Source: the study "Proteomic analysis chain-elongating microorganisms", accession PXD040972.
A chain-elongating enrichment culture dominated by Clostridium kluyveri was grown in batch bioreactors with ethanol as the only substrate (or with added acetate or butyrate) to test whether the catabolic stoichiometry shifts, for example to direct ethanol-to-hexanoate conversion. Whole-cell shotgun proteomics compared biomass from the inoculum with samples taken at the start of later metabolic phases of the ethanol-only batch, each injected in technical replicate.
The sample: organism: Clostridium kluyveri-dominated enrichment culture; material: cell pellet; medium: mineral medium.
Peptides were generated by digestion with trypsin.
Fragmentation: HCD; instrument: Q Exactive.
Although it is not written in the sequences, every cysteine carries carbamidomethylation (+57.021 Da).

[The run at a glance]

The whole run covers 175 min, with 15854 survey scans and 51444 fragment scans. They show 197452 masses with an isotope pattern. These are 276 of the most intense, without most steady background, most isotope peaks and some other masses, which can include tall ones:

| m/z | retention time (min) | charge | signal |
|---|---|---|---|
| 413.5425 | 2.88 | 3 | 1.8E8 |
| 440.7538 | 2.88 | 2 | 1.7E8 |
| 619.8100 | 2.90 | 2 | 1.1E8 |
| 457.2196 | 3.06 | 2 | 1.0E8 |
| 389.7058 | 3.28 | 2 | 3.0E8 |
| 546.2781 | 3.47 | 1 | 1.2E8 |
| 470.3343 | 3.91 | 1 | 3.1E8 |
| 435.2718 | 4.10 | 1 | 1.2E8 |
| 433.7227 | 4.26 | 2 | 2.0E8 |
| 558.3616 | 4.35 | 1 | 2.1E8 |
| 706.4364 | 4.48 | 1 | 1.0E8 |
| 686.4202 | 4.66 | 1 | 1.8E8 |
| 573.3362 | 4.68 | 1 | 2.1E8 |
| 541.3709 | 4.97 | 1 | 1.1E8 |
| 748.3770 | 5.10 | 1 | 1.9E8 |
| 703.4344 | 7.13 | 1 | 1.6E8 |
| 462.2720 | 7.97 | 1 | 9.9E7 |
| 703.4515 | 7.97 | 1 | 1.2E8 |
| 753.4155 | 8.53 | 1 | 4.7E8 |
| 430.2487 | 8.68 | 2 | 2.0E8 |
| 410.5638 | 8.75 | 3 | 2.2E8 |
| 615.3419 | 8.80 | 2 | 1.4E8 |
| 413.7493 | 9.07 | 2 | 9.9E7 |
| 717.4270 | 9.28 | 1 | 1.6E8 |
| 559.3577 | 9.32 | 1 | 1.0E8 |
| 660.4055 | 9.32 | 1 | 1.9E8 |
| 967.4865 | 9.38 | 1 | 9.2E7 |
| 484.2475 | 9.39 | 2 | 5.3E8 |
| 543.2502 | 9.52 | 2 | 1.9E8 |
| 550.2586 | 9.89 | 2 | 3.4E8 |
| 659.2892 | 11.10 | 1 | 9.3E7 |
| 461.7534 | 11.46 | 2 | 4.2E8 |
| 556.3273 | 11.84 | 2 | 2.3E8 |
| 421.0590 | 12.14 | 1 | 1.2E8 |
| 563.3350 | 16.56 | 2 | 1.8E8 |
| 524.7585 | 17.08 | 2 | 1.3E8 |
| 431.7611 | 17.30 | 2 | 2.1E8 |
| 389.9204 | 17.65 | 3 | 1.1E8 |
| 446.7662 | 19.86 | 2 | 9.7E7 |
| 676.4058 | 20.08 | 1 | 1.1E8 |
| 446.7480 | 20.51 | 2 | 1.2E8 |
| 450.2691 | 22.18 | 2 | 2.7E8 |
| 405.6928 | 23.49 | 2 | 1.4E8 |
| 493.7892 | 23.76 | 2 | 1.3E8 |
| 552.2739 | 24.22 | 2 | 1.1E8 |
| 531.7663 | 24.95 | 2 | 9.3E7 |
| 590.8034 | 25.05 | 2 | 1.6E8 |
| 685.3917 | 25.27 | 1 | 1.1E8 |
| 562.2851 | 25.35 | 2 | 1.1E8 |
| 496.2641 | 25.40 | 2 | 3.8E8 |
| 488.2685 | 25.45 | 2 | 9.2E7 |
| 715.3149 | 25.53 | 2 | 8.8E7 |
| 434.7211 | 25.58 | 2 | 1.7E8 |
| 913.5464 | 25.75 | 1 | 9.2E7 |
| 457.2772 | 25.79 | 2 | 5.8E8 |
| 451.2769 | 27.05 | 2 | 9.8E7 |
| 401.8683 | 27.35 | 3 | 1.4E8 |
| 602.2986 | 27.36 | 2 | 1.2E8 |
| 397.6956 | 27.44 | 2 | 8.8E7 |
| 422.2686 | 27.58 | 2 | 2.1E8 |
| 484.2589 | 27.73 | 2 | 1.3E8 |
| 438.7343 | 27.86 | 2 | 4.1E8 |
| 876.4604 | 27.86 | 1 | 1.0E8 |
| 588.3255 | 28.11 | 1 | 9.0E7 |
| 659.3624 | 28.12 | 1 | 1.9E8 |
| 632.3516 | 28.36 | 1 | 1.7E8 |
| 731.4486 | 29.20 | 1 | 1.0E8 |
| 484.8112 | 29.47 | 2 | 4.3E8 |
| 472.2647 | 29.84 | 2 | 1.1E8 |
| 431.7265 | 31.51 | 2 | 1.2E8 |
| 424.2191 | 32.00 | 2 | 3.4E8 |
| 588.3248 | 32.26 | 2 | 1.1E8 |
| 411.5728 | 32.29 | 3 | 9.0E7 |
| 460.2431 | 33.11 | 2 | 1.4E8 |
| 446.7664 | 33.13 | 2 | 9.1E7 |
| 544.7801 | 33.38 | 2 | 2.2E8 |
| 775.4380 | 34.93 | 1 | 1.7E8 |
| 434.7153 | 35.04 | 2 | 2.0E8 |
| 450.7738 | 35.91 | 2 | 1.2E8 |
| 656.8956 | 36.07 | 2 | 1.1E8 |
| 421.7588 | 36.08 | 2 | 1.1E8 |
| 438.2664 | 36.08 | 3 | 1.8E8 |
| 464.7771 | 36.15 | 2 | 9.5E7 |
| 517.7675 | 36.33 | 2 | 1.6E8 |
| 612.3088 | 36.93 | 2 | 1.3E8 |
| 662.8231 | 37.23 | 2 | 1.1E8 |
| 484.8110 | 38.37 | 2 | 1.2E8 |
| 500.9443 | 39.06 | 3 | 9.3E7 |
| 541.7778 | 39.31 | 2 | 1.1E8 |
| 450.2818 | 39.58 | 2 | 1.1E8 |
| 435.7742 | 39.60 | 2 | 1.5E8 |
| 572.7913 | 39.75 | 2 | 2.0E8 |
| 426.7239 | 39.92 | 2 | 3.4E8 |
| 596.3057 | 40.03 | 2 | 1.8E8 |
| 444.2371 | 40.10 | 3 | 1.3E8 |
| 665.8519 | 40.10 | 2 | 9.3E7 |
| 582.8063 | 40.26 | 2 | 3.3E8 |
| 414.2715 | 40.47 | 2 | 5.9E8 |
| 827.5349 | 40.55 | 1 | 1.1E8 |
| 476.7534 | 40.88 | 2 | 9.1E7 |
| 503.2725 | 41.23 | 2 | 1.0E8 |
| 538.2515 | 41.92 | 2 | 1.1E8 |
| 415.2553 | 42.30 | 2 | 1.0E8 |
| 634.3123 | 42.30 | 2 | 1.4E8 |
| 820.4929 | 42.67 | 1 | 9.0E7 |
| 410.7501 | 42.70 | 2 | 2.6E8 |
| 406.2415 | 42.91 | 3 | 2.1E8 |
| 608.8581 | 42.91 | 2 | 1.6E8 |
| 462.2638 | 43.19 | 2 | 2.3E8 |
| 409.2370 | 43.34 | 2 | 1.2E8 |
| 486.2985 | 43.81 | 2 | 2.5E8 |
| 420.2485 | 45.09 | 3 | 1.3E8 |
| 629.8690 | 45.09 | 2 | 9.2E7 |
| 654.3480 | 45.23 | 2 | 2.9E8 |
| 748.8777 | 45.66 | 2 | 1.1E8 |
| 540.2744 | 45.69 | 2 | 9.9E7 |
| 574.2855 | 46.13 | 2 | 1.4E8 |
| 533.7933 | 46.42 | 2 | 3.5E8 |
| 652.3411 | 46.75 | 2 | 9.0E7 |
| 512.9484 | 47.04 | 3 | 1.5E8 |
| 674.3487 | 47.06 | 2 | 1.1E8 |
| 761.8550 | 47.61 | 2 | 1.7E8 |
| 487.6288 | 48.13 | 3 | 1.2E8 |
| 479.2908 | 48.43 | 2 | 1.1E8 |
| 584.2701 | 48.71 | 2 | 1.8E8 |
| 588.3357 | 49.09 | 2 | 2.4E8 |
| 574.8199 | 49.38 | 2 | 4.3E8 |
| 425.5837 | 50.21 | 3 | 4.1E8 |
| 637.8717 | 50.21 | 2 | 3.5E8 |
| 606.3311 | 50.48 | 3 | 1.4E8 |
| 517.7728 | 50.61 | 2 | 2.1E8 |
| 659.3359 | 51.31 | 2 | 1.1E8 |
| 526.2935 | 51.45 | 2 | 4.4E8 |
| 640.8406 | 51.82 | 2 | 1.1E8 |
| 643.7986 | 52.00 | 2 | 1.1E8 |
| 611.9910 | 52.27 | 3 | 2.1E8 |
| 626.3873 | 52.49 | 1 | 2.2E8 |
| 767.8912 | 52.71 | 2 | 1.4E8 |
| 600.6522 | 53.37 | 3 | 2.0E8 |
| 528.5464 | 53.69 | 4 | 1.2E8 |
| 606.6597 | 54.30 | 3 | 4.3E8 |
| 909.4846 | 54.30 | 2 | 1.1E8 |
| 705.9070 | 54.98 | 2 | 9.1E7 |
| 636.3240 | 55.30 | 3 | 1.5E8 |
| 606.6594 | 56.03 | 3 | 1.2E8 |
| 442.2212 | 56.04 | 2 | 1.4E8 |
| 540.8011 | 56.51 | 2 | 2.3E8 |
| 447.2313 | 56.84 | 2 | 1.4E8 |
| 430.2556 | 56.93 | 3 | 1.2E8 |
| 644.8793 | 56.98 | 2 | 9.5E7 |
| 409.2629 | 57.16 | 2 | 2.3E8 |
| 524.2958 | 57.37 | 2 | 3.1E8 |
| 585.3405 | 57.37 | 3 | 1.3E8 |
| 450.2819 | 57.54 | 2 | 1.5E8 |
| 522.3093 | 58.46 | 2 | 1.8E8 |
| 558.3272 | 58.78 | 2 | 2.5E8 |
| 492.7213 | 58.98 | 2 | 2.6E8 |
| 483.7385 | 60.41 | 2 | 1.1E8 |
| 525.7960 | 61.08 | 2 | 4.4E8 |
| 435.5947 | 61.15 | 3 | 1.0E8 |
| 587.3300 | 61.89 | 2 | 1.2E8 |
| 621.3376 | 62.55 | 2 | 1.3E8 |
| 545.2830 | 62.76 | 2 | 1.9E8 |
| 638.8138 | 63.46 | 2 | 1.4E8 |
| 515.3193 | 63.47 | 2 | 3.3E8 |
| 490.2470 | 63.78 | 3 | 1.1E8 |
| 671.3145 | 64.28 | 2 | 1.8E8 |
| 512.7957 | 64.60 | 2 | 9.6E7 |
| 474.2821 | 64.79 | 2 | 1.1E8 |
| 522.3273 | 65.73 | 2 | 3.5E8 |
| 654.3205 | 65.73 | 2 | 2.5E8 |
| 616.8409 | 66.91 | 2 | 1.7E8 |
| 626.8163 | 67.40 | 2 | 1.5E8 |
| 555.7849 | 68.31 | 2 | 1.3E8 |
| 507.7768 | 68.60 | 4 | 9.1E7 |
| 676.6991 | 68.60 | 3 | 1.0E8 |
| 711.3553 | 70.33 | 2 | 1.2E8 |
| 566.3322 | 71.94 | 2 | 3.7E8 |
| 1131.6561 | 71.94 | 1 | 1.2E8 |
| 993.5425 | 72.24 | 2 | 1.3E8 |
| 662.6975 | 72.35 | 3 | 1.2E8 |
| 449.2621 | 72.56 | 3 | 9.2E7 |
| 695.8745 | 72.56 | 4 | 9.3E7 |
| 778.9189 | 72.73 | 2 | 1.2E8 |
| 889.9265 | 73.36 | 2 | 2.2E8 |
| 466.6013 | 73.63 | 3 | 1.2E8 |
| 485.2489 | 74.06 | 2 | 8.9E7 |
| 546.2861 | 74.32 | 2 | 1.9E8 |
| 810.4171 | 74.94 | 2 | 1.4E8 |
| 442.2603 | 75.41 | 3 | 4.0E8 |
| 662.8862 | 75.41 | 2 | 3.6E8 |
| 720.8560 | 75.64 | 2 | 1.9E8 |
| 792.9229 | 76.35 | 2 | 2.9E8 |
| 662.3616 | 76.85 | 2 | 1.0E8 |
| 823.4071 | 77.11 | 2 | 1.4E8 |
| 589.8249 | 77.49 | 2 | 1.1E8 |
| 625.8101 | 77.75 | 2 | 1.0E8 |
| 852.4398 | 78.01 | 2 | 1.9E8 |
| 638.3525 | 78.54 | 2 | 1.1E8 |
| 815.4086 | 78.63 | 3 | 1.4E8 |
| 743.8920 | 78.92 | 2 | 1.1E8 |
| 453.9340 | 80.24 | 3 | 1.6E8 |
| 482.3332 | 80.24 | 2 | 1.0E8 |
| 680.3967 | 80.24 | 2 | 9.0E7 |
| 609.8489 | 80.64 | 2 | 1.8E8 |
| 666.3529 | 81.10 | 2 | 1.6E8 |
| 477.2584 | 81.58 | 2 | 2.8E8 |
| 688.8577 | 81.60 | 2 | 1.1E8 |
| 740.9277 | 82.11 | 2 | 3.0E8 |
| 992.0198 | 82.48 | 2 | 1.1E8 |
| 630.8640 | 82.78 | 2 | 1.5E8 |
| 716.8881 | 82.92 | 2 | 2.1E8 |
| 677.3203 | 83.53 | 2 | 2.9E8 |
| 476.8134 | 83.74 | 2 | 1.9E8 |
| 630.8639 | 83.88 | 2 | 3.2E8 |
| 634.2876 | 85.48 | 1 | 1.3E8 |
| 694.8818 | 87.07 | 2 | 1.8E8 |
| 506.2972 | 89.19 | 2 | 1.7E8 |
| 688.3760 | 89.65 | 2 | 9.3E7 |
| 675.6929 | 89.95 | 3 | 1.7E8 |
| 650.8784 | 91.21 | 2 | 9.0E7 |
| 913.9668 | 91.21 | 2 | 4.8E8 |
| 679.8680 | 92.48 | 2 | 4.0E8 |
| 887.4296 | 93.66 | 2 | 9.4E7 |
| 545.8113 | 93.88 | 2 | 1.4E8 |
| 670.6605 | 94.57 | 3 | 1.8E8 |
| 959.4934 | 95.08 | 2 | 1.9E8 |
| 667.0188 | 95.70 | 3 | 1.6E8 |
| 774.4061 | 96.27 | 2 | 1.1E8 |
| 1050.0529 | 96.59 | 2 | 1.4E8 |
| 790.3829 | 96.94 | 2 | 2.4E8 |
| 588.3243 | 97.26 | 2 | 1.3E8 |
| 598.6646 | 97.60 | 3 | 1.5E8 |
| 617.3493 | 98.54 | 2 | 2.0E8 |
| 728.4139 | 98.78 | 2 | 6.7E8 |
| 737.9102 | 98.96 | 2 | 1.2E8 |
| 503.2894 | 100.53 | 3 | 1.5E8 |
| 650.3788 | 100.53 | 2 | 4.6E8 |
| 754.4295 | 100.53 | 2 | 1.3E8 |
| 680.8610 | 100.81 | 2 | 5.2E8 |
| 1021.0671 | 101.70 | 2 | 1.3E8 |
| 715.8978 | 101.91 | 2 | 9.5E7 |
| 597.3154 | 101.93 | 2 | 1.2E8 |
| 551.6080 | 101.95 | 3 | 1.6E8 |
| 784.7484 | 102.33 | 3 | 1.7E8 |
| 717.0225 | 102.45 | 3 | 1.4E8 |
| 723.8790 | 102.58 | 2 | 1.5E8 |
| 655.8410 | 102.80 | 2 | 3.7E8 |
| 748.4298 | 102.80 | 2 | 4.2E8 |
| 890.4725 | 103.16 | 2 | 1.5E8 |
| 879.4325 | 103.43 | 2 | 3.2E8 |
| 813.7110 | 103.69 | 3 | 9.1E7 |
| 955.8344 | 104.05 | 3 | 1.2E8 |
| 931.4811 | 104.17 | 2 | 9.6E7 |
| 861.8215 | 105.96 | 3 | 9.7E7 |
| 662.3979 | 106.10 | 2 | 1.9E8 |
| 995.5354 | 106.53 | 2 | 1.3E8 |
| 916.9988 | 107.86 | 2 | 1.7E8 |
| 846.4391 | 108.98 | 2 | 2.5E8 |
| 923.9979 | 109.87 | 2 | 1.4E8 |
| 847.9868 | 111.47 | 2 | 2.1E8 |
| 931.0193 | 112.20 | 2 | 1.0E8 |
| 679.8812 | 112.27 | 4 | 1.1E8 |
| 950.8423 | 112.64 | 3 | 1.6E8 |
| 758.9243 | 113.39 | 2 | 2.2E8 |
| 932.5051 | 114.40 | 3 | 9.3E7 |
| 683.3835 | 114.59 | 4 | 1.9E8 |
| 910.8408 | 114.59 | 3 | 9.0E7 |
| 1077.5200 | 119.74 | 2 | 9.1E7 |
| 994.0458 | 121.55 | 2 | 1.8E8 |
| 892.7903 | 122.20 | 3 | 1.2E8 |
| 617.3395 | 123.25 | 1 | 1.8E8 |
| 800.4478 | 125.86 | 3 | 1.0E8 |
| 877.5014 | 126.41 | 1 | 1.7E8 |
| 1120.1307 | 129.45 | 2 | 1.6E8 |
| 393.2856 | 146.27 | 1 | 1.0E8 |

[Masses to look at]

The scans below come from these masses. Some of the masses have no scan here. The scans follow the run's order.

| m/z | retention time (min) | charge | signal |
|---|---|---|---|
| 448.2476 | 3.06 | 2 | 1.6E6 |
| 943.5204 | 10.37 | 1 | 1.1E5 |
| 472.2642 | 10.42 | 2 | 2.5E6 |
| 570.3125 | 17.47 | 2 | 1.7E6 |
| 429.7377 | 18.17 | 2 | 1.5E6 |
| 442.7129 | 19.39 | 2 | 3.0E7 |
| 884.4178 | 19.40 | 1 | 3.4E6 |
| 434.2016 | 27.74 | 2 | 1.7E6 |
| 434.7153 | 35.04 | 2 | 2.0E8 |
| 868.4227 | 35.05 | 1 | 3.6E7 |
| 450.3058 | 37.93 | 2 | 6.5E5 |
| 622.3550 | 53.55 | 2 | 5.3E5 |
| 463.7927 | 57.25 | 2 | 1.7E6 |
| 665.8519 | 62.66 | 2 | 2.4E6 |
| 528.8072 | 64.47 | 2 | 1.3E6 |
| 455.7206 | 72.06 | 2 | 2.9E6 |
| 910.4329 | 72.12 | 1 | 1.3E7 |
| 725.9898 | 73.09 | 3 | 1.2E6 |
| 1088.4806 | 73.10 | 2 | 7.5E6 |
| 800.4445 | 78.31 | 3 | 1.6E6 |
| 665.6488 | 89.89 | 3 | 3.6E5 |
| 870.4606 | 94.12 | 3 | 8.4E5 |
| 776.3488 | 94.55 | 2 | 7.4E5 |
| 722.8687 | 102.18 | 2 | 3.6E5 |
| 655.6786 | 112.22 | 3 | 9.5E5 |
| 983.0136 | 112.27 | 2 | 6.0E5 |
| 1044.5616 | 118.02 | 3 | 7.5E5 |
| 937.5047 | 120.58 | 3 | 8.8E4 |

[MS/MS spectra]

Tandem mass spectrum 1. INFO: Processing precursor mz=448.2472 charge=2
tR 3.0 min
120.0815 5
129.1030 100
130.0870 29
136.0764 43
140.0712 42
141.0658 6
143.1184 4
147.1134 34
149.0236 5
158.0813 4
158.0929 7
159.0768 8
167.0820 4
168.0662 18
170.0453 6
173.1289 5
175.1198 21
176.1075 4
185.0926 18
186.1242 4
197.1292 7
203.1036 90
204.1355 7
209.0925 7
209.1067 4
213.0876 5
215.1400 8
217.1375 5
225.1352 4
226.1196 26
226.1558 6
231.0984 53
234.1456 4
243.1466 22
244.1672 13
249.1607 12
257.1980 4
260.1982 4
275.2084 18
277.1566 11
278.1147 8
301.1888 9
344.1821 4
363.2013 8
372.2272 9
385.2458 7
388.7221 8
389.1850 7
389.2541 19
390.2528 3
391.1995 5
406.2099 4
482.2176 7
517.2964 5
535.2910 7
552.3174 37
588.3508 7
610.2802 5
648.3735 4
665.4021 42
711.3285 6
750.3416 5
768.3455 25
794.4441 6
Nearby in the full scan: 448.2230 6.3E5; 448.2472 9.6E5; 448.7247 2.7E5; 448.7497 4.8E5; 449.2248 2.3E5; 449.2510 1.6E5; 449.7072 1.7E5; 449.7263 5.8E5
ID: TEIYNKK 0.99
Interpreted peaks: y1-18 (129.1030) | y1-17 (130.0870) | Y immonium (136.0764) | y1 (147.1134) | a2 (203.1036) | b2-18 (213.0876) | b2 (231.0984) | internal NK (243.1466) | internal IY-28 (249.1607) | y2-18 (257.1980) | y2 (275.2084) | internal IY (277.1566) | internal YN (278.1147) | b3 (344.1821) | y3-17 (372.2272) | y6-18(2+) (388.7221) | y3 (389.2541) | internal IYN (391.1995) | internal YNK (406.2099) | y4-17 (535.2910) | y4 (552.3174) | y5-17 (648.3735) | y5 (665.4021) | y6 (794.4441)

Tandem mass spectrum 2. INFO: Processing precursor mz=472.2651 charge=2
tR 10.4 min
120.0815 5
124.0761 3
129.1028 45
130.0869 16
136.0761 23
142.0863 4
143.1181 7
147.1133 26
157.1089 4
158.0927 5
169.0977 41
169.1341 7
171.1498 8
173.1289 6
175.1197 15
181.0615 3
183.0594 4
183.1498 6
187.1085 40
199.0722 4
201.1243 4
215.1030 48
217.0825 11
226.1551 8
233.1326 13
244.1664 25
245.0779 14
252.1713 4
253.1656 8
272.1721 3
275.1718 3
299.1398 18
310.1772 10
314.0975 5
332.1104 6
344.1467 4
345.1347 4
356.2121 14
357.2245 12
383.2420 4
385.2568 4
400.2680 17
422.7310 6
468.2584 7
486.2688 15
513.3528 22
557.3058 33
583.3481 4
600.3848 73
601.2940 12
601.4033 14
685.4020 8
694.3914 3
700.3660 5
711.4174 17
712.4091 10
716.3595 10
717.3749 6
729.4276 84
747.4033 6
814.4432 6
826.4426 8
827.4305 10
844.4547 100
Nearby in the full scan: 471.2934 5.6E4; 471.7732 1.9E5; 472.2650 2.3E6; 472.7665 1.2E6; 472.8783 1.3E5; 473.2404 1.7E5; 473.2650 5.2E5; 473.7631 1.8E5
ID: VDESLRPK 0.99
Interpreted peaks: y1-18 (129.1028) | y1-17 (130.0869) | y1 (147.1133) | internal SL-28 (173.1289) | a2 (187.1085) | internal ES-18 (199.0722) | internal SL (201.1243) | b2 (215.1030) | internal ES (217.0825) | y2-18 (226.1551) | y2 (244.1664) | internal DE (245.0779) | internal DES-18 (314.0975) | internal DES (332.1104) | b3 (344.1467) | y6-18(2+) (356.2121) | internal SLR (357.2245) | y3-17 (383.2420) | y3 (400.2680) | y7(2+) (422.7310) | internal ESLR (486.2688) | y4 (513.3528) | y5 (600.3848) | b6 (700.3660) | y6-18 (711.4174) | y6 (729.4276) | y7-18 (826.4426) | y7-17 (827.4305) | y7 (844.4547)

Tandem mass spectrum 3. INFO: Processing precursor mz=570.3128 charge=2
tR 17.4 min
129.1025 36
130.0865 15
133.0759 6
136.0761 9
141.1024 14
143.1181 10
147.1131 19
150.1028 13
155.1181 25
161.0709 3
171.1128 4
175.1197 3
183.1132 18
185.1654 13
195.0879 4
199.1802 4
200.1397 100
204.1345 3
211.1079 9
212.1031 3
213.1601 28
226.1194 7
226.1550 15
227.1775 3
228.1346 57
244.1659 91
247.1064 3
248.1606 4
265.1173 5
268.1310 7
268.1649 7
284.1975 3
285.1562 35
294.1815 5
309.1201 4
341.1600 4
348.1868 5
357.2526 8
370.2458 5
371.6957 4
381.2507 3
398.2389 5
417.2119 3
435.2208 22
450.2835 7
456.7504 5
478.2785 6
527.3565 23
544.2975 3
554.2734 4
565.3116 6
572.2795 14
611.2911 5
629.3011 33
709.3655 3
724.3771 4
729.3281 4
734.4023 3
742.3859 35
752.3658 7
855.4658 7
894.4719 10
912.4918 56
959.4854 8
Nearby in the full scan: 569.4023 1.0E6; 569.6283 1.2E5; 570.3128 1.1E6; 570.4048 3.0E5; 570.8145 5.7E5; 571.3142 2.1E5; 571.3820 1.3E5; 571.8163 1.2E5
ID: NIGIIGHSGSGK 0.99
Interpreted peaks: y1-18 (129.1025) | y1-17 (130.0865) | internal IG-28 (143.1181) | y1 (147.1131) | internal IG (171.1128) | internal GH (195.0879) | internal II-28 (199.1802) | a2 (200.1397) | y2 (204.1345) | b2-17 (211.1079) | internal II (227.1775) | b2 (228.1346) | b3-17 (268.1310) | internal IGI (284.1975) | b3 (285.1562) | y4 (348.1868) | a4 (370.2458) | y8(2+) (371.6957) | b4 (398.2389) | y5-18 (417.2119) | y5 (435.2208) | y10(2+) (456.7504) | y6-18 (554.2734) | y6 (572.2795) | y7-18 (611.2911) | y7 (629.3011) | y8-18 (724.3771) | y8 (742.3859) | y9 (855.4658) | y10-18 (894.4719) | y10 (912.4918)

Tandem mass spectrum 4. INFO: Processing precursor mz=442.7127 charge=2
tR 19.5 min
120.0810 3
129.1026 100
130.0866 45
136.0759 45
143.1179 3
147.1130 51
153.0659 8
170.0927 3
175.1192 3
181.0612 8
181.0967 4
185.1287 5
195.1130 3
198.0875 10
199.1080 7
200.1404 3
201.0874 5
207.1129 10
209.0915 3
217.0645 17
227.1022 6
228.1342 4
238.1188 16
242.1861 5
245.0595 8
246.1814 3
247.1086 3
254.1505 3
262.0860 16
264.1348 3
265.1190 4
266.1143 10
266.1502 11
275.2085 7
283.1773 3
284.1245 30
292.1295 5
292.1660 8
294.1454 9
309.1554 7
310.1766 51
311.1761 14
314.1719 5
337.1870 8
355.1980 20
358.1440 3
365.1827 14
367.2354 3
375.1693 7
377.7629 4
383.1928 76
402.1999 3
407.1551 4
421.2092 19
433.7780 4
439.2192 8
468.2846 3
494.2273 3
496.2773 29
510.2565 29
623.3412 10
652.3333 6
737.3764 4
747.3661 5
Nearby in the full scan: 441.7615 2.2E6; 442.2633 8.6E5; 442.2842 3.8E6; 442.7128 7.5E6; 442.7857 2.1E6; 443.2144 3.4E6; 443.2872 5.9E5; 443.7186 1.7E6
ID: M(ox)NLAEYK 0.99
Interpreted peaks: y1-18 (129.1026) | y1-17 (130.0866) | Y immonium (136.0759) | y1 (147.1130) | b2-64 (198.0875) | b2-17 (245.0595) | b2 (262.0860) | y2-18 (292.1660) | y2 (310.1766) | internal LAE (314.1719) | b3-17 (358.1440) | b3 (375.1693) | y3-18 (421.2092) | y3 (439.2192) | y4 (510.2565) | y5 (623.3412)

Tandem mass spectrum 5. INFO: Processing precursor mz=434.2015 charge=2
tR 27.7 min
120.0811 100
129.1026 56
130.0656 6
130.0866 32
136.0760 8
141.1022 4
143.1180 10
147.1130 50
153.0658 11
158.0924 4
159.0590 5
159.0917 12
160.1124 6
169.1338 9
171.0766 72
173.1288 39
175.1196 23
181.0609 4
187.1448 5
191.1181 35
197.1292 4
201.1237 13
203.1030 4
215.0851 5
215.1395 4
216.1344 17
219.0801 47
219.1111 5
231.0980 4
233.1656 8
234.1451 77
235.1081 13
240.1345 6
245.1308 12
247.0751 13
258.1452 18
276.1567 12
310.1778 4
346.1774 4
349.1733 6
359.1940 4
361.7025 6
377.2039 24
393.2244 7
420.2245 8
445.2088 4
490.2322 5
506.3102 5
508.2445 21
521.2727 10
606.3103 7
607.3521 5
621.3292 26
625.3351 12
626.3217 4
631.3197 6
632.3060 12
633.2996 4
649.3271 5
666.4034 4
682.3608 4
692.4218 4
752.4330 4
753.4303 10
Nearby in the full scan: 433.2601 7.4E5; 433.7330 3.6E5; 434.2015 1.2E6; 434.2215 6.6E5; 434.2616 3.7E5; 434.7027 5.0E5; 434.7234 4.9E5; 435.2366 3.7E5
ID: DMLMTEK 0.90
Interpreted peaks: y1-18 (129.1026) | y1-17 (130.0866) | y1 (147.1130) | a2 (219.0801) | b2 (247.0751) | y2-18 (258.1452) | y2 (276.1567) | internal LMT (346.1774) | y3-18 (359.1940) | y3 (377.2039) | y4-18 (490.2322) | y4 (508.2445) | y5 (621.3292)

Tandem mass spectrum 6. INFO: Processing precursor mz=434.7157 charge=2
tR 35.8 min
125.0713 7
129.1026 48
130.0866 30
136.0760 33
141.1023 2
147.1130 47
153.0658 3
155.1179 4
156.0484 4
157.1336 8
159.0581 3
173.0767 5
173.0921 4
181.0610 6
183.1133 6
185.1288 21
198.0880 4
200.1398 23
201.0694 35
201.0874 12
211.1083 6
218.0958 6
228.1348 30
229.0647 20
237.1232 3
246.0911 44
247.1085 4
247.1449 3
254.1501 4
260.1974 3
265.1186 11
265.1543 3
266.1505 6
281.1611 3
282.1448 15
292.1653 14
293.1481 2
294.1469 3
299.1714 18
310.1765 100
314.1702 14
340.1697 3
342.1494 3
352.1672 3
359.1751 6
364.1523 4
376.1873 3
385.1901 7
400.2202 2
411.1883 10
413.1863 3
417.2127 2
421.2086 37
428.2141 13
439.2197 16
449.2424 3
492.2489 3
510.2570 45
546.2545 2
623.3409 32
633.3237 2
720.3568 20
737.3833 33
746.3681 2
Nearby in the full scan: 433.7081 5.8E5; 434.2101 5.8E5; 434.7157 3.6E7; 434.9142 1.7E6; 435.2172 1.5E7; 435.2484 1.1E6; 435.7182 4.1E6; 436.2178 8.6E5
Compared with scan 4, the neutral mass is about 15.99 Da lighter. Recurring here: scan 4's y1, y2, y3, y4 and y5. Moved by the same mass: scan 4's b2 to 246.0911, b3 to 359.1751.
ID: MNLAEYK 0.99
Interpreted peaks: y1-18 (129.1026) | y1-17 (130.0866) | Y immonium (136.0760) | y1 (147.1130) | internal LA-28 (157.1336) | internal AE-28 (173.0921) | internal LA (185.1288) | internal NL-28 (200.1398) | internal AE (201.0874) | a2 (218.0958) | internal NL (228.1348) | b2-17 (229.0647) | b2 (246.0911) | y2-18 (292.1653) | y2-17 (293.1481) | internal NLA (299.1714) | y2 (310.1765) | internal LAE (314.1702) | b3-17 (342.1494) | b3 (359.1751) | internal AEY (364.1523) | b4-17 (413.1863) | y3-18 (421.2086) | internal NLAE (428.2141) | y3 (439.2197) | y4-18 (492.2489) | y4 (510.2570) | y5 (623.3409) | y6-17 (720.3568) | y6 (737.3833)

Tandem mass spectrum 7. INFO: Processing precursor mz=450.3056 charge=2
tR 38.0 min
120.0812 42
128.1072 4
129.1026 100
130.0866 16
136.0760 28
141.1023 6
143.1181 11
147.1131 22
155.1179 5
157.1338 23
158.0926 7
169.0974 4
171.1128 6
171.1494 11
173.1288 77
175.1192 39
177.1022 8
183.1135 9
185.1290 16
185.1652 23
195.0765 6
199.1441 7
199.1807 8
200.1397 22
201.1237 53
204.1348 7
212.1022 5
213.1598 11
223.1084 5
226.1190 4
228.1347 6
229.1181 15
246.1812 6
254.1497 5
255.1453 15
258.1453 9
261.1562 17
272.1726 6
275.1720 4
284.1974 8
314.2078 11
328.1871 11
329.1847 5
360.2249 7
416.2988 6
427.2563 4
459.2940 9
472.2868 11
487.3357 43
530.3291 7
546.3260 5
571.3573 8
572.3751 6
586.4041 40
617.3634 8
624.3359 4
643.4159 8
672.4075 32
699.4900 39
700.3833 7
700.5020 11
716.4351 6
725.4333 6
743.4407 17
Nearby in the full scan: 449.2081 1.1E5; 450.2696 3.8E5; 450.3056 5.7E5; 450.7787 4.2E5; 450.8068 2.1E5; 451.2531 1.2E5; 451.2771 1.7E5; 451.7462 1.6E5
ID: SLLVALKR 0.95
Interpreted peaks: y1-17 (158.0926) | a2 (173.1288) | y1 (175.1192) | b2-18 (183.1135) | b2 (201.1237) | internal LVA (284.1974) | b3 (314.2078) | y3 (416.2988) | y4 (487.3357) | y5 (586.4041) | y6 (699.4900)

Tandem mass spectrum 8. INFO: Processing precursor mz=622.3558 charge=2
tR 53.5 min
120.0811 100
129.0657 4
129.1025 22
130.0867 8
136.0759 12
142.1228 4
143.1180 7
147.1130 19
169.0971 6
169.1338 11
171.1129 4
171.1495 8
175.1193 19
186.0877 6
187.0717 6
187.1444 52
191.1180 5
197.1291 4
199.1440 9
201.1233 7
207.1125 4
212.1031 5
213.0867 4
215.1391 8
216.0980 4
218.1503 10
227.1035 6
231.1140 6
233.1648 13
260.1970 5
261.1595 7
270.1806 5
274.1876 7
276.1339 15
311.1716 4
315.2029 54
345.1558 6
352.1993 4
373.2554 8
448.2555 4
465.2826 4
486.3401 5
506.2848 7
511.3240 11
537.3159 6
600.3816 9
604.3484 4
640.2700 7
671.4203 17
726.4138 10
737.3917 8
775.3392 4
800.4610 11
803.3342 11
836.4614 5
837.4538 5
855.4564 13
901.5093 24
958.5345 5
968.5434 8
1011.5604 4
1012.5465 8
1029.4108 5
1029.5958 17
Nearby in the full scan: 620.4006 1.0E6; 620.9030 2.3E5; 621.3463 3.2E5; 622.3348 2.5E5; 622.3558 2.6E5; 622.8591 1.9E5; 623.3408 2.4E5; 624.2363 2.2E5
ID: TLQTEANLVVR 0.99
Interpreted peaks: y1 (175.1193) | a2 (187.1444) | b2-18 (197.1291) | b2 (215.1391) | y2 (274.1876) | a3 (315.2029) | y3 (373.2554) | y4 (486.3401) | y9-18(2+) (506.2848) | y5 (600.3816) | y6 (671.4203) | y7 (800.4610) | y8 (901.5093) | y9-18 (1011.5604) | y9-17 (1012.5465)

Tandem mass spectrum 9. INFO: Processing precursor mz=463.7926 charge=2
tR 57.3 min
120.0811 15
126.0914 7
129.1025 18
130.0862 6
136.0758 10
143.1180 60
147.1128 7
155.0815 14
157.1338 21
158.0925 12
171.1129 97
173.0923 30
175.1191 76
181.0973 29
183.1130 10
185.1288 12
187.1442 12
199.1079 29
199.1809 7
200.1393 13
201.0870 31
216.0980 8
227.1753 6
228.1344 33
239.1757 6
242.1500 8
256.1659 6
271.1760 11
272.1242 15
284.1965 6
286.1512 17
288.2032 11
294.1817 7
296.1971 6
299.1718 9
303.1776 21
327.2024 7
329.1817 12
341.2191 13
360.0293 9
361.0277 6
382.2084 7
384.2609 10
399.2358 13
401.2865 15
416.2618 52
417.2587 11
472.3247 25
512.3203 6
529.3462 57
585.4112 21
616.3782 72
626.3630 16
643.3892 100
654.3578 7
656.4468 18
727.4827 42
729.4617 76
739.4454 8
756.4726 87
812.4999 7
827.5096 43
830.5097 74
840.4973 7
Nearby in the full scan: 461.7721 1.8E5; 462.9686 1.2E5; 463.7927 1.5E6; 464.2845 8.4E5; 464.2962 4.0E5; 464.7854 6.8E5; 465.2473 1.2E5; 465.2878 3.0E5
ID: VALNILQR 0.99
Interpreted peaks: a2 (143.1180) | internal AL-28 (157.1338) | y1-17 (158.0925) | b2 (171.1129) | y1 (175.1191) | internal AL (185.1288) | internal IL-28 (199.1809) | internal LN-28 (200.1393) | internal IL (227.1753) | internal LN (228.1344) | internal LQ (242.1500) | b3 (284.1965) | y2-17 (286.1512) | internal ALN (299.1718) | y2 (303.1776) | internal LNI (341.2191) | y3-17 (399.2358) | y3 (416.2618) | y4-17 (512.3203) | y4 (529.3462) | y5-17 (626.3630) | y5 (643.3892) | y6-17 (739.4454) | y6 (756.4726) | y7 (827.5096)

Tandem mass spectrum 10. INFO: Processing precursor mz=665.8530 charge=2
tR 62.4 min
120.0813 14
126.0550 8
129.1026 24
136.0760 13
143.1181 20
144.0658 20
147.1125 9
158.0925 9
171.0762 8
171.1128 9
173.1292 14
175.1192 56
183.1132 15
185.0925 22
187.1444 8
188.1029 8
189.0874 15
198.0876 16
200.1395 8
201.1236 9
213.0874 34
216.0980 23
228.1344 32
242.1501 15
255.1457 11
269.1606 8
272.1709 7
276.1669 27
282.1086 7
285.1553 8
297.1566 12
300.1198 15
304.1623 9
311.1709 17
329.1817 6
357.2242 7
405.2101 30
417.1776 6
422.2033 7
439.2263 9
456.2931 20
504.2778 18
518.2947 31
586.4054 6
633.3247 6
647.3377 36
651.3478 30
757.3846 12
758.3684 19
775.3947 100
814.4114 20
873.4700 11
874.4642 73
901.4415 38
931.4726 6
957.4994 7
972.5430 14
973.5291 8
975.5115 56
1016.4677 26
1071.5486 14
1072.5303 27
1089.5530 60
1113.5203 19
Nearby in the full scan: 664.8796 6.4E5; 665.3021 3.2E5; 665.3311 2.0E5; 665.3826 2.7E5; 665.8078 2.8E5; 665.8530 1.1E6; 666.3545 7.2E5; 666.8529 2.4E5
ID: AGINTVQELTER 0.99
Interpreted peaks: internal GI-28 (143.1181) | y1-17 (158.0925) | internal GI (171.1128) | internal TV-28 (173.1292) | y1 (175.1192) | internal TV-18 (183.1132) | internal NT-28 (188.1029) | internal NT-18 (198.0876) | internal IN-28 (200.1395) | internal TV (201.1236) | internal NT (216.0980) | internal IN (228.1344) | b3 (242.1501) | internal GIN (285.1553) | y2 (304.1623) | internal INT-18 (311.1709) | internal INT (329.1817) | y3 (405.2101) | b5-18 (439.2263) | y4 (518.2947) | y5 (647.3377) | y6-18 (757.3846) | y6-17 (758.3684) | y6 (775.3947) | y7 (874.4642) | y8-18 (957.4994) | y8 (975.5115) | y9-18 (1071.5486) | y9-17 (1072.5303) | y9 (1089.5530)
Probable second peptide in the scan: DTPDSYFVETR [z=2] - y2 (276.1669) | y4 (504.2778) | y5 (651.3478) | y6 (814.4114) | y7 (901.4415) | y8 (1016.4677) | y9 (1113.5203)

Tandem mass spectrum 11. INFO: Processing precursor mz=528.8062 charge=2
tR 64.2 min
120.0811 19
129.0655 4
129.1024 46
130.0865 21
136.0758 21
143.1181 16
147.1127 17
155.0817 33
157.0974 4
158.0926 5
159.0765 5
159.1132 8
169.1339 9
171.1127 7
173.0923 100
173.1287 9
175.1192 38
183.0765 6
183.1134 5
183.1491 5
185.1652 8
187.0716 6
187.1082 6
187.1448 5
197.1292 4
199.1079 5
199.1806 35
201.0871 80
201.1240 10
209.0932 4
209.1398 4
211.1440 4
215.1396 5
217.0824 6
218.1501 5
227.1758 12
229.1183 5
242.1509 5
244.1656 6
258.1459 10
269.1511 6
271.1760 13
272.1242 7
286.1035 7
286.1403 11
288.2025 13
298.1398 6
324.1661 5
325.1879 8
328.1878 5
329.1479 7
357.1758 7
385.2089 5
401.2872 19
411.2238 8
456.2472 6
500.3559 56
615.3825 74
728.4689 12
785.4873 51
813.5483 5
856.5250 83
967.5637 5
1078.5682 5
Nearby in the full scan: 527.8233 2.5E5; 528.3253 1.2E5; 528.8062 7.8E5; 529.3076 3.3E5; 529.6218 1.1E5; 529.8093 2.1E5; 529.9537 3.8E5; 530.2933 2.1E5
ID: AEAGIDVIIR 0.99
Interpreted peaks: internal AG (129.0655) | internal GI-28 (143.1181) | y1-17 (158.0926) | internal GI (171.1127) | a2 (173.0923) | y1 (175.1192) | b2-18 (183.0765) | internal II-28 (199.1806) | b2 (201.0871) | internal ID-28 (201.1240) | internal II (227.1758) | internal ID (229.1183) | internal AGI (242.1509) | y2-17 (271.1760) | b3 (272.1242) | internal GID (286.1403) | y2 (288.2025) | internal IDV (328.1878) | b4 (329.1479) | internal AGID (357.1758) | internal GIDV (385.2089) | y3 (401.2872) | y4 (500.3559) | y5 (615.3825) | y6 (728.4689) | y7 (785.4873) | y8 (856.5250) | y9-18 (967.5637)

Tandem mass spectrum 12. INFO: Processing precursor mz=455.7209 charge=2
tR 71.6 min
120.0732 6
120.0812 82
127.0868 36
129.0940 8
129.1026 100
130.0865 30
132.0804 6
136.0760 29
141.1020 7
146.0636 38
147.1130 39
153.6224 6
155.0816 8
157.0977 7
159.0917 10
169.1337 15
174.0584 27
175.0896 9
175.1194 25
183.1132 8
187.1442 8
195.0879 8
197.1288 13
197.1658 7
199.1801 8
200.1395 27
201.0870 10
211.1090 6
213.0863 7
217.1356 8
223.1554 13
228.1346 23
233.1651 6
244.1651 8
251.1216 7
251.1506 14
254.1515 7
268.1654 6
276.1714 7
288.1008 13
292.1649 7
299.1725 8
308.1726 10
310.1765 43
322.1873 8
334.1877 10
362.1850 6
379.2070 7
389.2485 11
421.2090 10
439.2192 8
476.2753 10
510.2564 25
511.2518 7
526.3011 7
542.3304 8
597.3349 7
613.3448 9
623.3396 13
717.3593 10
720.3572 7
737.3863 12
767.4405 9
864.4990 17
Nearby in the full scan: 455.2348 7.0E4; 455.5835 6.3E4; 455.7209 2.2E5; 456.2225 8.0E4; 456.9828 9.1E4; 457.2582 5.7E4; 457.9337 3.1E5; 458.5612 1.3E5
Relative to scan 6, this peptide measures about 42.01 Da heavier. Recurring here: that scan's y1, y2, y3, y4, y5 and y6. Moved by the same mass: that scan's b2 to 288.1008.
ID: (ac)-MNLAEYK 0.99
Interpreted peaks: y1-18 (129.1026) | y1-17 (130.0865) | Y immonium (136.0760) | a1 (146.0636) | y1 (147.1130) | b1 (174.0584) | b2 (288.1008) | y2-18 (292.1649) | internal NLA (299.1725) | y2 (310.1765) | y3-18 (421.2090) | y3 (439.2192) | y4 (510.2564) | y5 (623.3396) | y6-17 (720.3572) | y6 (737.3863)

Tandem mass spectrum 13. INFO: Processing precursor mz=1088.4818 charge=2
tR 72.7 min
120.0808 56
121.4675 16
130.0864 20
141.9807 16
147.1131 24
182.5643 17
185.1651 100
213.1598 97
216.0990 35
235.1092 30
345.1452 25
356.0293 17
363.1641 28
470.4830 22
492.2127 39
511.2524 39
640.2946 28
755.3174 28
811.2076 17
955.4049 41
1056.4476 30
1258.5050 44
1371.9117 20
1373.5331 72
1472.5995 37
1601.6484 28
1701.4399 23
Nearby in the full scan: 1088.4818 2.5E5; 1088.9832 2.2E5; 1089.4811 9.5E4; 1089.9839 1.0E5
ID: IVFSQEVDSDTAEDESNYK 0.99
Interpreted peaks: F immonium (120.0808) | y1-17 (130.0864) | y1 (147.1131) | a2 (185.1651) | b2 (213.1598) | internal SQ (216.0990) | internal FS (235.1092) | internal FSQ (363.1641) | internal FSQE (492.2127) | y4 (511.2524) | y5 (640.2946) | y6 (755.3174) | y8 (955.4049) | y9 (1056.4476) | y11 (1258.5050) | y12 (1373.5331) | y13 (1472.5995) | y14 (1601.6484)

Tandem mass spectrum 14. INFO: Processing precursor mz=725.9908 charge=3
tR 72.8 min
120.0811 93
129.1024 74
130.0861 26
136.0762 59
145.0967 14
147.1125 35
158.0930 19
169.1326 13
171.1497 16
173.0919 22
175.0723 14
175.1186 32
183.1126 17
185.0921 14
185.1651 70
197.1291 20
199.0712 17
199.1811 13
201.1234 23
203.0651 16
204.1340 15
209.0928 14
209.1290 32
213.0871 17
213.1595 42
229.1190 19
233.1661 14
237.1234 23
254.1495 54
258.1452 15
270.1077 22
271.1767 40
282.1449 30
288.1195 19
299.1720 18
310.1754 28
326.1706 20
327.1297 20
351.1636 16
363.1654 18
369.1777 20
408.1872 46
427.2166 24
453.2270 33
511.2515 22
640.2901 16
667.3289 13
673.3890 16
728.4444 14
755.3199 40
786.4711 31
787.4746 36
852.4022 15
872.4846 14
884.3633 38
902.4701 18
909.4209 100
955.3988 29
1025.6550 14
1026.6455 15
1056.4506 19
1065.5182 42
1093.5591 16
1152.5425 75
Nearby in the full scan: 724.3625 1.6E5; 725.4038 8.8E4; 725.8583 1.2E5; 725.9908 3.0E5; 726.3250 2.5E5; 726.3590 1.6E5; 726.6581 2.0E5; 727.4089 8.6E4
The same neutral mass as scan 13, at another charge and at about the same time. The peaks in common include scan 13's b2, y1, y4, y5, y6, y8 and y9.
ID: IVFSQEVDSDTAEDESNYK 0.99
Interpreted peaks: F immonium (120.0811) | y1-18 (129.1024) | y1-17 (130.0861) | Y immonium (136.0762) | y1 (147.1125) | a2 (185.1651) | b2 (213.1595) | internal DTA-18 (270.1077) | internal DTA (288.1195) | y2 (310.1754) | internal FSQ (363.1654) | y4 (511.2515) | y5 (640.2901) | y6 (755.3199) | y7 (884.3633) | y8 (955.3988) | y9 (1056.4506)

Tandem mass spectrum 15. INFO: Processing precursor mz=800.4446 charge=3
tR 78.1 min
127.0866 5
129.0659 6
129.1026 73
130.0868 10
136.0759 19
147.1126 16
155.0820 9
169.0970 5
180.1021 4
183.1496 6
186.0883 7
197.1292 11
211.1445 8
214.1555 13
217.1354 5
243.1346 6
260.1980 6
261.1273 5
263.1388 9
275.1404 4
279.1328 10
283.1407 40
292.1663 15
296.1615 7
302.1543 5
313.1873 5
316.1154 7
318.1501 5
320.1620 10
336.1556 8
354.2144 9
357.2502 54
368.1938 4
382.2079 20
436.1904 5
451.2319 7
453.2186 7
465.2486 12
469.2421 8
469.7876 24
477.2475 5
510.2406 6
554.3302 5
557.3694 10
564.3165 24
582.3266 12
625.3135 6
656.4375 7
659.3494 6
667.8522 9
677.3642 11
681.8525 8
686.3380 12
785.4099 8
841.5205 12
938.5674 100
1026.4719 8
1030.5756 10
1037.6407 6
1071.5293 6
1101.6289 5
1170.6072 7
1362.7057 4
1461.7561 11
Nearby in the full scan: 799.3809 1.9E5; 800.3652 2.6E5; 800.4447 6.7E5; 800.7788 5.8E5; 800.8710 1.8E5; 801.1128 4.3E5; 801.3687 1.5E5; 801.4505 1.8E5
ID: YKGQSIKEGEELVPGQVSIPLK 0.99
Interpreted peaks: internal PG-28 (127.0866) | y1-18 (129.1026) | y1-17 (130.0868) | Y immonium (136.0759) | y1 (147.1126) | internal PG (155.0820) | internal IP-28 (183.1496) | internal GQ (186.0883) | internal VP (197.1292) | internal IP (211.1445) | internal EL (243.1346) | y2 (260.1980) | b2-17 (275.1404) | internal PGQ (283.1407) | b2 (292.1663) | internal EGE (316.1154) | y3 (357.2502) | internal VPGQ (382.2079) | internal PGQVS (469.2421) | y9(2+) (469.7876) | b4 (477.2475) | y5 (557.3694) | internal PGQVSI (582.3266) | b11(2+) (625.3135) | y6 (656.4375) | b6-18 (659.3494) | b6 (677.3642) | b12(2+) (681.8525) | y8 (841.5205) | y9 (938.5674) | y10 (1037.6407) | b12 (1362.7057) | b13 (1461.7561)

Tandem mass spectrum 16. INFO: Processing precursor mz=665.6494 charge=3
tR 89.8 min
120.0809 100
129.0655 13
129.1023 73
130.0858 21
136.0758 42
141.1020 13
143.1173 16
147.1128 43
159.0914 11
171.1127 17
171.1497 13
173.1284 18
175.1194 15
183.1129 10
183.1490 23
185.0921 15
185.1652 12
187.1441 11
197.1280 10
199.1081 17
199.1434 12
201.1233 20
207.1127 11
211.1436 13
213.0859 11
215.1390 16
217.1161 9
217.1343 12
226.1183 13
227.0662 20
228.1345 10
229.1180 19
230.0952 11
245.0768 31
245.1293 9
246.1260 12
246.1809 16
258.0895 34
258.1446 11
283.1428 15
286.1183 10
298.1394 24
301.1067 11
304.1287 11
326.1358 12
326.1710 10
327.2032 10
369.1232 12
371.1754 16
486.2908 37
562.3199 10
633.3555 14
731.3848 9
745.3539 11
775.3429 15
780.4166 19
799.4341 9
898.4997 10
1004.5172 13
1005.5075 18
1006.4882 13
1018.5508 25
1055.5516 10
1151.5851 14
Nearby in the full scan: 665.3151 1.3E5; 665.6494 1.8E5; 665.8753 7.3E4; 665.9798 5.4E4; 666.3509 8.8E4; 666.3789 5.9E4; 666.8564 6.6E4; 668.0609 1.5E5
ID: Q(deam)DVEPCIFSHFATTNVK via the M+1 peak 0.90
Interpreted peaks: F immonium (120.0809) | y1-18 (129.1023) | y1-17 (130.0858) | y1 (147.1128) | b2-18 (227.0662) | b2 (245.0768) | y2 (246.1809) | b3-18 (326.1358) | internal VEP (326.1710) | internal PCI (371.1754) | y5 (562.3199) | y6 (633.3555) | y9 (1004.5172) | y10 (1151.5851)

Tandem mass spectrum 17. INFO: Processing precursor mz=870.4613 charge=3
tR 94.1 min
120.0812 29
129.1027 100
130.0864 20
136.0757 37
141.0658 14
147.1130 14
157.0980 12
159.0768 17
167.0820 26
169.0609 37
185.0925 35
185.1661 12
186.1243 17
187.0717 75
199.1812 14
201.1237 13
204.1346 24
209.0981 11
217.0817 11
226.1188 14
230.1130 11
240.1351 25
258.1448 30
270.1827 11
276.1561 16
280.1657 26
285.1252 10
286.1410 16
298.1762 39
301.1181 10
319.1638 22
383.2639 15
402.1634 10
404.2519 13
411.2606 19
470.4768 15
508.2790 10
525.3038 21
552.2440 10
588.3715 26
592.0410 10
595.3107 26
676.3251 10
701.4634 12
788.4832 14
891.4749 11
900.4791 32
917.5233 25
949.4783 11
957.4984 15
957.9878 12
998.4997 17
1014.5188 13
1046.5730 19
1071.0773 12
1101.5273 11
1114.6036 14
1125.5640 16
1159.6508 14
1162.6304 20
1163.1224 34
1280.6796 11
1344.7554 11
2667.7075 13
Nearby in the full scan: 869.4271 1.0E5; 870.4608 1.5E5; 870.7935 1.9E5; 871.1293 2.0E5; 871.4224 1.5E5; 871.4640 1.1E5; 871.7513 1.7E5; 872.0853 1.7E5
ID: EGVPSIINPDDKNALEESIALKEK 0.99
Interpreted peaks: y1-18 (129.1027) | y1-17 (130.0864) | y1 (147.1130) | a2 (159.0768) | b2-18 (169.0609) | b2 (187.0717) | a3 (258.1448) | y2 (276.1561) | internal PSI-18 (280.1657) | b3 (286.1410) | internal PSI (298.1762) | y3 (404.2519) | internal PSII (411.2606) | internal PSIIN (525.3038) | y5 (588.3715) | y6 (701.4634) | y7 (788.4832) | y16-18(2+) (891.4749) | y16(2+) (900.4791) | y8 (917.5233) | y17(2+) (957.4984) | y9 (1046.5730) | y10 (1159.6508) | y21(2+) (1162.6304) | y21(2+) M+1 (1163.1224) | y12 (1344.7554)

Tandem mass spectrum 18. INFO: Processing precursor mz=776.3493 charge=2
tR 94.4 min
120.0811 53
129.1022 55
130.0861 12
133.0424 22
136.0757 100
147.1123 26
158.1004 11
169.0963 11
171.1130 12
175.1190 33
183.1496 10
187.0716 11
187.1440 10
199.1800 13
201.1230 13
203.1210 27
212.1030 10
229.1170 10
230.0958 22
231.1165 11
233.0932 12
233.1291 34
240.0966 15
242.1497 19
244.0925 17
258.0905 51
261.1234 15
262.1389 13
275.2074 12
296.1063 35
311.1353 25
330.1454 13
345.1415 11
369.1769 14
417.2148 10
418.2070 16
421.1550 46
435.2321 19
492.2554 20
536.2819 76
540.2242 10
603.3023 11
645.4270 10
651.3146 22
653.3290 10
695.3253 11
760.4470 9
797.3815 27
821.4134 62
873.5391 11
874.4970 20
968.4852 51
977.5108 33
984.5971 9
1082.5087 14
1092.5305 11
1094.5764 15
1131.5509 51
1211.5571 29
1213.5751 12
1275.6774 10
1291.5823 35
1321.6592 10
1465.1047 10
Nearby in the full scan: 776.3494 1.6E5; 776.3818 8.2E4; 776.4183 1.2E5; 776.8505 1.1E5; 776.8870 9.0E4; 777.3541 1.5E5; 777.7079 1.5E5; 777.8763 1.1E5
ID: YPCYFGIDTPYR 0.99
Interpreted peaks: F immonium (120.0811) | C(cam) immonium (133.0424) | Y immonium (136.0757) | internal GI (171.1130) | y1 (175.1190) | internal ID-28 (201.1230) | internal ID (229.1170) | internal PC-28 (230.0958) | a2 (233.1291) | internal PC (258.0905) | b2 (261.1234) | y3-17 (418.2070) | b3 (421.1550) | y3 (435.2321) | y4 (536.2819) | y5 (651.3146) | y7 (821.4134) | y8 (968.4852) | y9 (1131.5509) | y10 (1291.5823)

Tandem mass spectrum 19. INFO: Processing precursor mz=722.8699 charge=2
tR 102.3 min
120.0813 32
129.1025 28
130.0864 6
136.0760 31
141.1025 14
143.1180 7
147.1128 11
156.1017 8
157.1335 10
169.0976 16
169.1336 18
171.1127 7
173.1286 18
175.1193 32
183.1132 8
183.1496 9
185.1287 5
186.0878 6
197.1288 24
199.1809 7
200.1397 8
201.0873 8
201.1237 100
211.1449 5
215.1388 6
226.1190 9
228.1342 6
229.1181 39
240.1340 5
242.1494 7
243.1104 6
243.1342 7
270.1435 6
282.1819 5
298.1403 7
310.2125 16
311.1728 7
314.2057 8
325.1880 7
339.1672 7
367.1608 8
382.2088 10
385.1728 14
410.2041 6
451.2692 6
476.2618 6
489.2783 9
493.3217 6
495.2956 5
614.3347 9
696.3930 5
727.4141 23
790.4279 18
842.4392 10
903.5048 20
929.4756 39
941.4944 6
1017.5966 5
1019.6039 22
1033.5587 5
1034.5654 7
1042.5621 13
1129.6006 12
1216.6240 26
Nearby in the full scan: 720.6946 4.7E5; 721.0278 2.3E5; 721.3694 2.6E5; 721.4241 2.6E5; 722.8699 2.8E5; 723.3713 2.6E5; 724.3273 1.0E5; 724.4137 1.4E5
ID: DISSISDIYYIR 0.99
Interpreted peaks: Y immonium (136.0760) | y1 (175.1193) | a2 (201.1237) | b2 (229.1181) | b3-18 (298.1403) | b4-18 (385.1728) | y3 (451.2692) | y4 (614.3347) | y5 (727.4141) | y6 (842.4392) | y7 (929.4756) | y8 (1042.5621) | y9 (1129.6006) | y10 (1216.6240)

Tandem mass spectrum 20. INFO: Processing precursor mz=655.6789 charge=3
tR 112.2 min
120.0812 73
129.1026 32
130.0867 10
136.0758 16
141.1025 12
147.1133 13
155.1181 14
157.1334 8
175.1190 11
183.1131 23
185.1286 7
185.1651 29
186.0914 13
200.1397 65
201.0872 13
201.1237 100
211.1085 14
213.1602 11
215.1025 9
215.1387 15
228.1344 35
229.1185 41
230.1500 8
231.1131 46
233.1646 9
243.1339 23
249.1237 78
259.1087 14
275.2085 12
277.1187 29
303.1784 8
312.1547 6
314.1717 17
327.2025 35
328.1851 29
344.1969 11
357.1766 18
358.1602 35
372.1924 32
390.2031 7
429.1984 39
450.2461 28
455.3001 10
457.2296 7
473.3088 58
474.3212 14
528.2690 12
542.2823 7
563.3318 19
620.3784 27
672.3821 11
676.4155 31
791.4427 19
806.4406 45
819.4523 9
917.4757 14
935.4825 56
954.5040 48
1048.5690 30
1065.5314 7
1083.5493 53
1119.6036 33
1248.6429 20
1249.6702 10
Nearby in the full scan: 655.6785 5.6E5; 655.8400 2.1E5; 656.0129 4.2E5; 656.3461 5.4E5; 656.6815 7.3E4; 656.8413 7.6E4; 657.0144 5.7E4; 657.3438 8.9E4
ID: EFLVDIEAIEGEFPTKK 0.99
Interpreted peaks: F immonium (120.0812) | y1-18 (129.1026) | y1-17 (130.0867) | y1 (147.1133) | a2 (249.1237) | b2-18 (259.1087) | y2 (275.2085) | b2 (277.1187) | internal IEA (314.1717) | internal PTK (327.2025) | internal LVD (328.1851) | internal DIE (358.1602) | b3-18 (372.1924) | b3 (390.2031) | internal DIEA (429.1984) | y4-18 (455.3001) | internal VDIE (457.2296) | y4 (473.3088) | y5 (620.3784) | y7 (806.4406) | y8 (935.4825) | y9 (1048.5690) | y10 (1119.6036) | y11 (1248.6429)
Probable second peptide in the scan: NLEYDLIFAGR [z=2] - y1 (175.1190) | b2 (228.1344) | y3 (303.1784) | b3 (357.1766) | y4 (450.2461) | y5 (563.3318) | y6 (676.4155) | y7 (791.4427) | y8 (954.5040) | y9 (1083.5493)

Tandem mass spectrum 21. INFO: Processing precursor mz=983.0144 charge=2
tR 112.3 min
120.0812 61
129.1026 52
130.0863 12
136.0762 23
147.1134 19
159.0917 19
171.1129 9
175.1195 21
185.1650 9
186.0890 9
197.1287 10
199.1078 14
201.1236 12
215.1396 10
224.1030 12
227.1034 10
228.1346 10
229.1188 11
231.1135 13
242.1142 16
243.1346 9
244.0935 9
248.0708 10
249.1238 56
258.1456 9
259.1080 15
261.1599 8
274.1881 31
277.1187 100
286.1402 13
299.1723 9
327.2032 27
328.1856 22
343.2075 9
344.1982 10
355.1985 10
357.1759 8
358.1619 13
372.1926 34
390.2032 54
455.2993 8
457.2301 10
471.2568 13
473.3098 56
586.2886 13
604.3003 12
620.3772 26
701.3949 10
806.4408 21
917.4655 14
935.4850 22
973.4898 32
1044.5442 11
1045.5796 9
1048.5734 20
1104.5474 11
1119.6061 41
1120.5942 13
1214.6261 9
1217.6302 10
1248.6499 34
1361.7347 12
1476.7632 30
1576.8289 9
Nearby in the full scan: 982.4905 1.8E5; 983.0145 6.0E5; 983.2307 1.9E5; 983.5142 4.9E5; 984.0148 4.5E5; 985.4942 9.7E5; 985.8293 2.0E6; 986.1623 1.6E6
Same neutral mass as scan 20, in a different charge state and at about the same time. Recurring here: that scan's y1, y4, y5, y7, y8, y9, y10 and y11.
ID: EFLVDIEAIEGEFPTKK 0.99
Interpreted peaks: F immonium (120.0812) | y1-18 (129.1026) | y1-17 (130.0863) | y1 (147.1134) | internal PT-28 (171.1129) | internal PT (199.1078) | internal DI-28 (201.1236) | internal IE-28 (215.1396) | internal DI (229.1188) | internal IE (243.1346) | a2 (249.1238) | b2-18 (259.1080) | internal FL (261.1599) | b2 (277.1187) | internal PTK (327.2032) | internal LVD (328.1856) | internal DIE (358.1619) | b3-18 (372.1926) | b3 (390.2032) | y4-18 (455.2993) | internal VDIE (457.2301) | b4-18 (471.2568) | y4 (473.3098) | b5-18 (586.2886) | b5 (604.3003) | y5 (620.3772) | y7 (806.4408) | b8 (917.4655) | y8 (935.4850) | y9 (1048.5734) | y10 (1119.6061) | y11 (1248.6499) | y12 (1361.7347) | y13 (1476.7632)

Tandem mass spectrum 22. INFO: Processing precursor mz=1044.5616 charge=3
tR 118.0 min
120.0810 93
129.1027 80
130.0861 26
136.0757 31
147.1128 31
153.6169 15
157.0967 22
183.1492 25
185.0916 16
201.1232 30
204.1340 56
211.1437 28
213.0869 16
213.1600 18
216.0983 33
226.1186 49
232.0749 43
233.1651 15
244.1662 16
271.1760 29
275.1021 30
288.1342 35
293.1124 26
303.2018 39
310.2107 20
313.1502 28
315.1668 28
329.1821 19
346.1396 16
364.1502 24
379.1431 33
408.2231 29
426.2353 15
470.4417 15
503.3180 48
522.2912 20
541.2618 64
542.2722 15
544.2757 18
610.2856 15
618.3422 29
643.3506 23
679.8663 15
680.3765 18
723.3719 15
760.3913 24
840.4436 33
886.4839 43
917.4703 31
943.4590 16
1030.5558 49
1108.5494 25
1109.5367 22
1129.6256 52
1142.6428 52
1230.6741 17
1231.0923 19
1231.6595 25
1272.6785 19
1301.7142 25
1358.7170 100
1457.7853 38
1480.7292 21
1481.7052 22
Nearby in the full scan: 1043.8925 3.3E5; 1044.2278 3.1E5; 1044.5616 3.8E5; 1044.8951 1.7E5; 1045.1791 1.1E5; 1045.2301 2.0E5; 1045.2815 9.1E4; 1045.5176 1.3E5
ID: KAAPSYGLEIVTAGVTNVSEVPQSLDSIVGK via the M+2 peak 0.95
Interpreted peaks: y1-18 (129.1027) | y1-17 (130.0861) | Y immonium (136.0757) | y1 (147.1128) | y2 (204.1340) | b3 (271.1760) | y3 (303.2018) | internal PQS (313.1502) | internal VTN (315.1668) | internal QSL (329.1821) | internal PQSL (426.2353) | y5 (503.3180) | y10(2+) (522.2912) | internal PQSLD (541.2618) | y6 (618.3422) | b14(2+) (679.8663) | b18(2+) (886.4839) | b9 (917.4703) | b10 (1030.5558) | b11 (1129.6256) | y11 (1142.6428) | b12 (1230.6741) | b13 (1301.7142) | b14 (1358.7170) | b15 (1457.7853)

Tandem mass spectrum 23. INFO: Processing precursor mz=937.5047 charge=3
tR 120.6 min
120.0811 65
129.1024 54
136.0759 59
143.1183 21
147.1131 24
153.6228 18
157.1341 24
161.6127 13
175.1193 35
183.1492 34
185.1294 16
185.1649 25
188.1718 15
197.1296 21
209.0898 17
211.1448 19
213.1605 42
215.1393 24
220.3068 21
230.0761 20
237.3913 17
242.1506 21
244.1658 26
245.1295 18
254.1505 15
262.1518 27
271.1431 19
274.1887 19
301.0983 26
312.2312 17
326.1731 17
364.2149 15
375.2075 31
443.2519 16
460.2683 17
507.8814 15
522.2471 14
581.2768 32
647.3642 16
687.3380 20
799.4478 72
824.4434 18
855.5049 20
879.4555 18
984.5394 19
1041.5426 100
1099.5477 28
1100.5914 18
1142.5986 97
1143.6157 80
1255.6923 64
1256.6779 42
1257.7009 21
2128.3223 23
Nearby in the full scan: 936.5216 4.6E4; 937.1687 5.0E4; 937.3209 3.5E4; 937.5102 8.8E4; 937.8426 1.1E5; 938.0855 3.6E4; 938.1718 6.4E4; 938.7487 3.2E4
ID: IADSSLAAAVSNAGGVGIITGNAPLEWVR via the M+1 peak 0.85
Interpreted peaks: a2 (157.1341) | y1 (175.1193) | b2 (185.1294) | internal AAV (242.1506) | internal GGVG (271.1431) | y2 (274.1887) | y3 (460.2683) | y6 (799.4478) | y8 (984.5394) | y9 (1041.5426) | y10 (1142.5986) | y11 (1255.6923)

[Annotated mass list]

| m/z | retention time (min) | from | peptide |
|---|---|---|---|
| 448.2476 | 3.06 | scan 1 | TEIYNKK |
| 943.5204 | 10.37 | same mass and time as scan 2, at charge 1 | VDESLRPK |
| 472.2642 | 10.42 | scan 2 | VDESLRPK |
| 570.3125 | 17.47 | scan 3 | NIGIIGHSGSGK |
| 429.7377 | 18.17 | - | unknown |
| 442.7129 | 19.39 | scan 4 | M(ox)NLAEYK |
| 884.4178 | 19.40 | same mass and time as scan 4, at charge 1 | M(ox)NLAEYK |
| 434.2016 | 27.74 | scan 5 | DMLMTEK |
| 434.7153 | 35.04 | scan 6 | MNLAEYK |
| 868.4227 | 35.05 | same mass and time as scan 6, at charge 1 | MNLAEYK |
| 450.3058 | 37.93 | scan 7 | SLLVALKR |
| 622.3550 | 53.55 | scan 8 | TLQTEANLVVR |
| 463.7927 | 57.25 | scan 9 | VALNILQR |
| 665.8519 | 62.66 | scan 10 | AGINTVQELTER |
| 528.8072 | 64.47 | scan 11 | AEAGIDVIIR |
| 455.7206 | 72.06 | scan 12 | (ac)-MNLAEYK |
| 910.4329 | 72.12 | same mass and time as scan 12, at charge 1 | (ac)-MNLAEYK |
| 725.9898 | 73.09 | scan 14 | IVFSQEVDSDTAEDESNYK |
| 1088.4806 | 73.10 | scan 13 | IVFSQEVDSDTAEDESNYK |
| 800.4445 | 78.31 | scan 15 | YKGQSIKEGEELVPGQVSIPLK |
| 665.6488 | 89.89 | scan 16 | Q(deam)DVEPCIFSHFATTNVK via the M+1 peak |
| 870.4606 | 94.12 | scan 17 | EGVPSIINPDDKNALEESIALKEK |
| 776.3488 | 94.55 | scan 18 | YPCYFGIDTPYR |
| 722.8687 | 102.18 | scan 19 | DISSISDIYYIR |
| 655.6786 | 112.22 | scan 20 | EFLVDIEAIEGEFPTKK |
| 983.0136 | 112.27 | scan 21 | EFLVDIEAIEGEFPTKK |
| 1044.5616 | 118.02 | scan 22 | KAAPSYGLEIVTAGVTNVSEVPQSLDSIVGK via the M+2 peak |
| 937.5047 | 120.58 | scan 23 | IADSSLAAAVSNAGGVGIITGNAPLEWVR via the M+1 peak |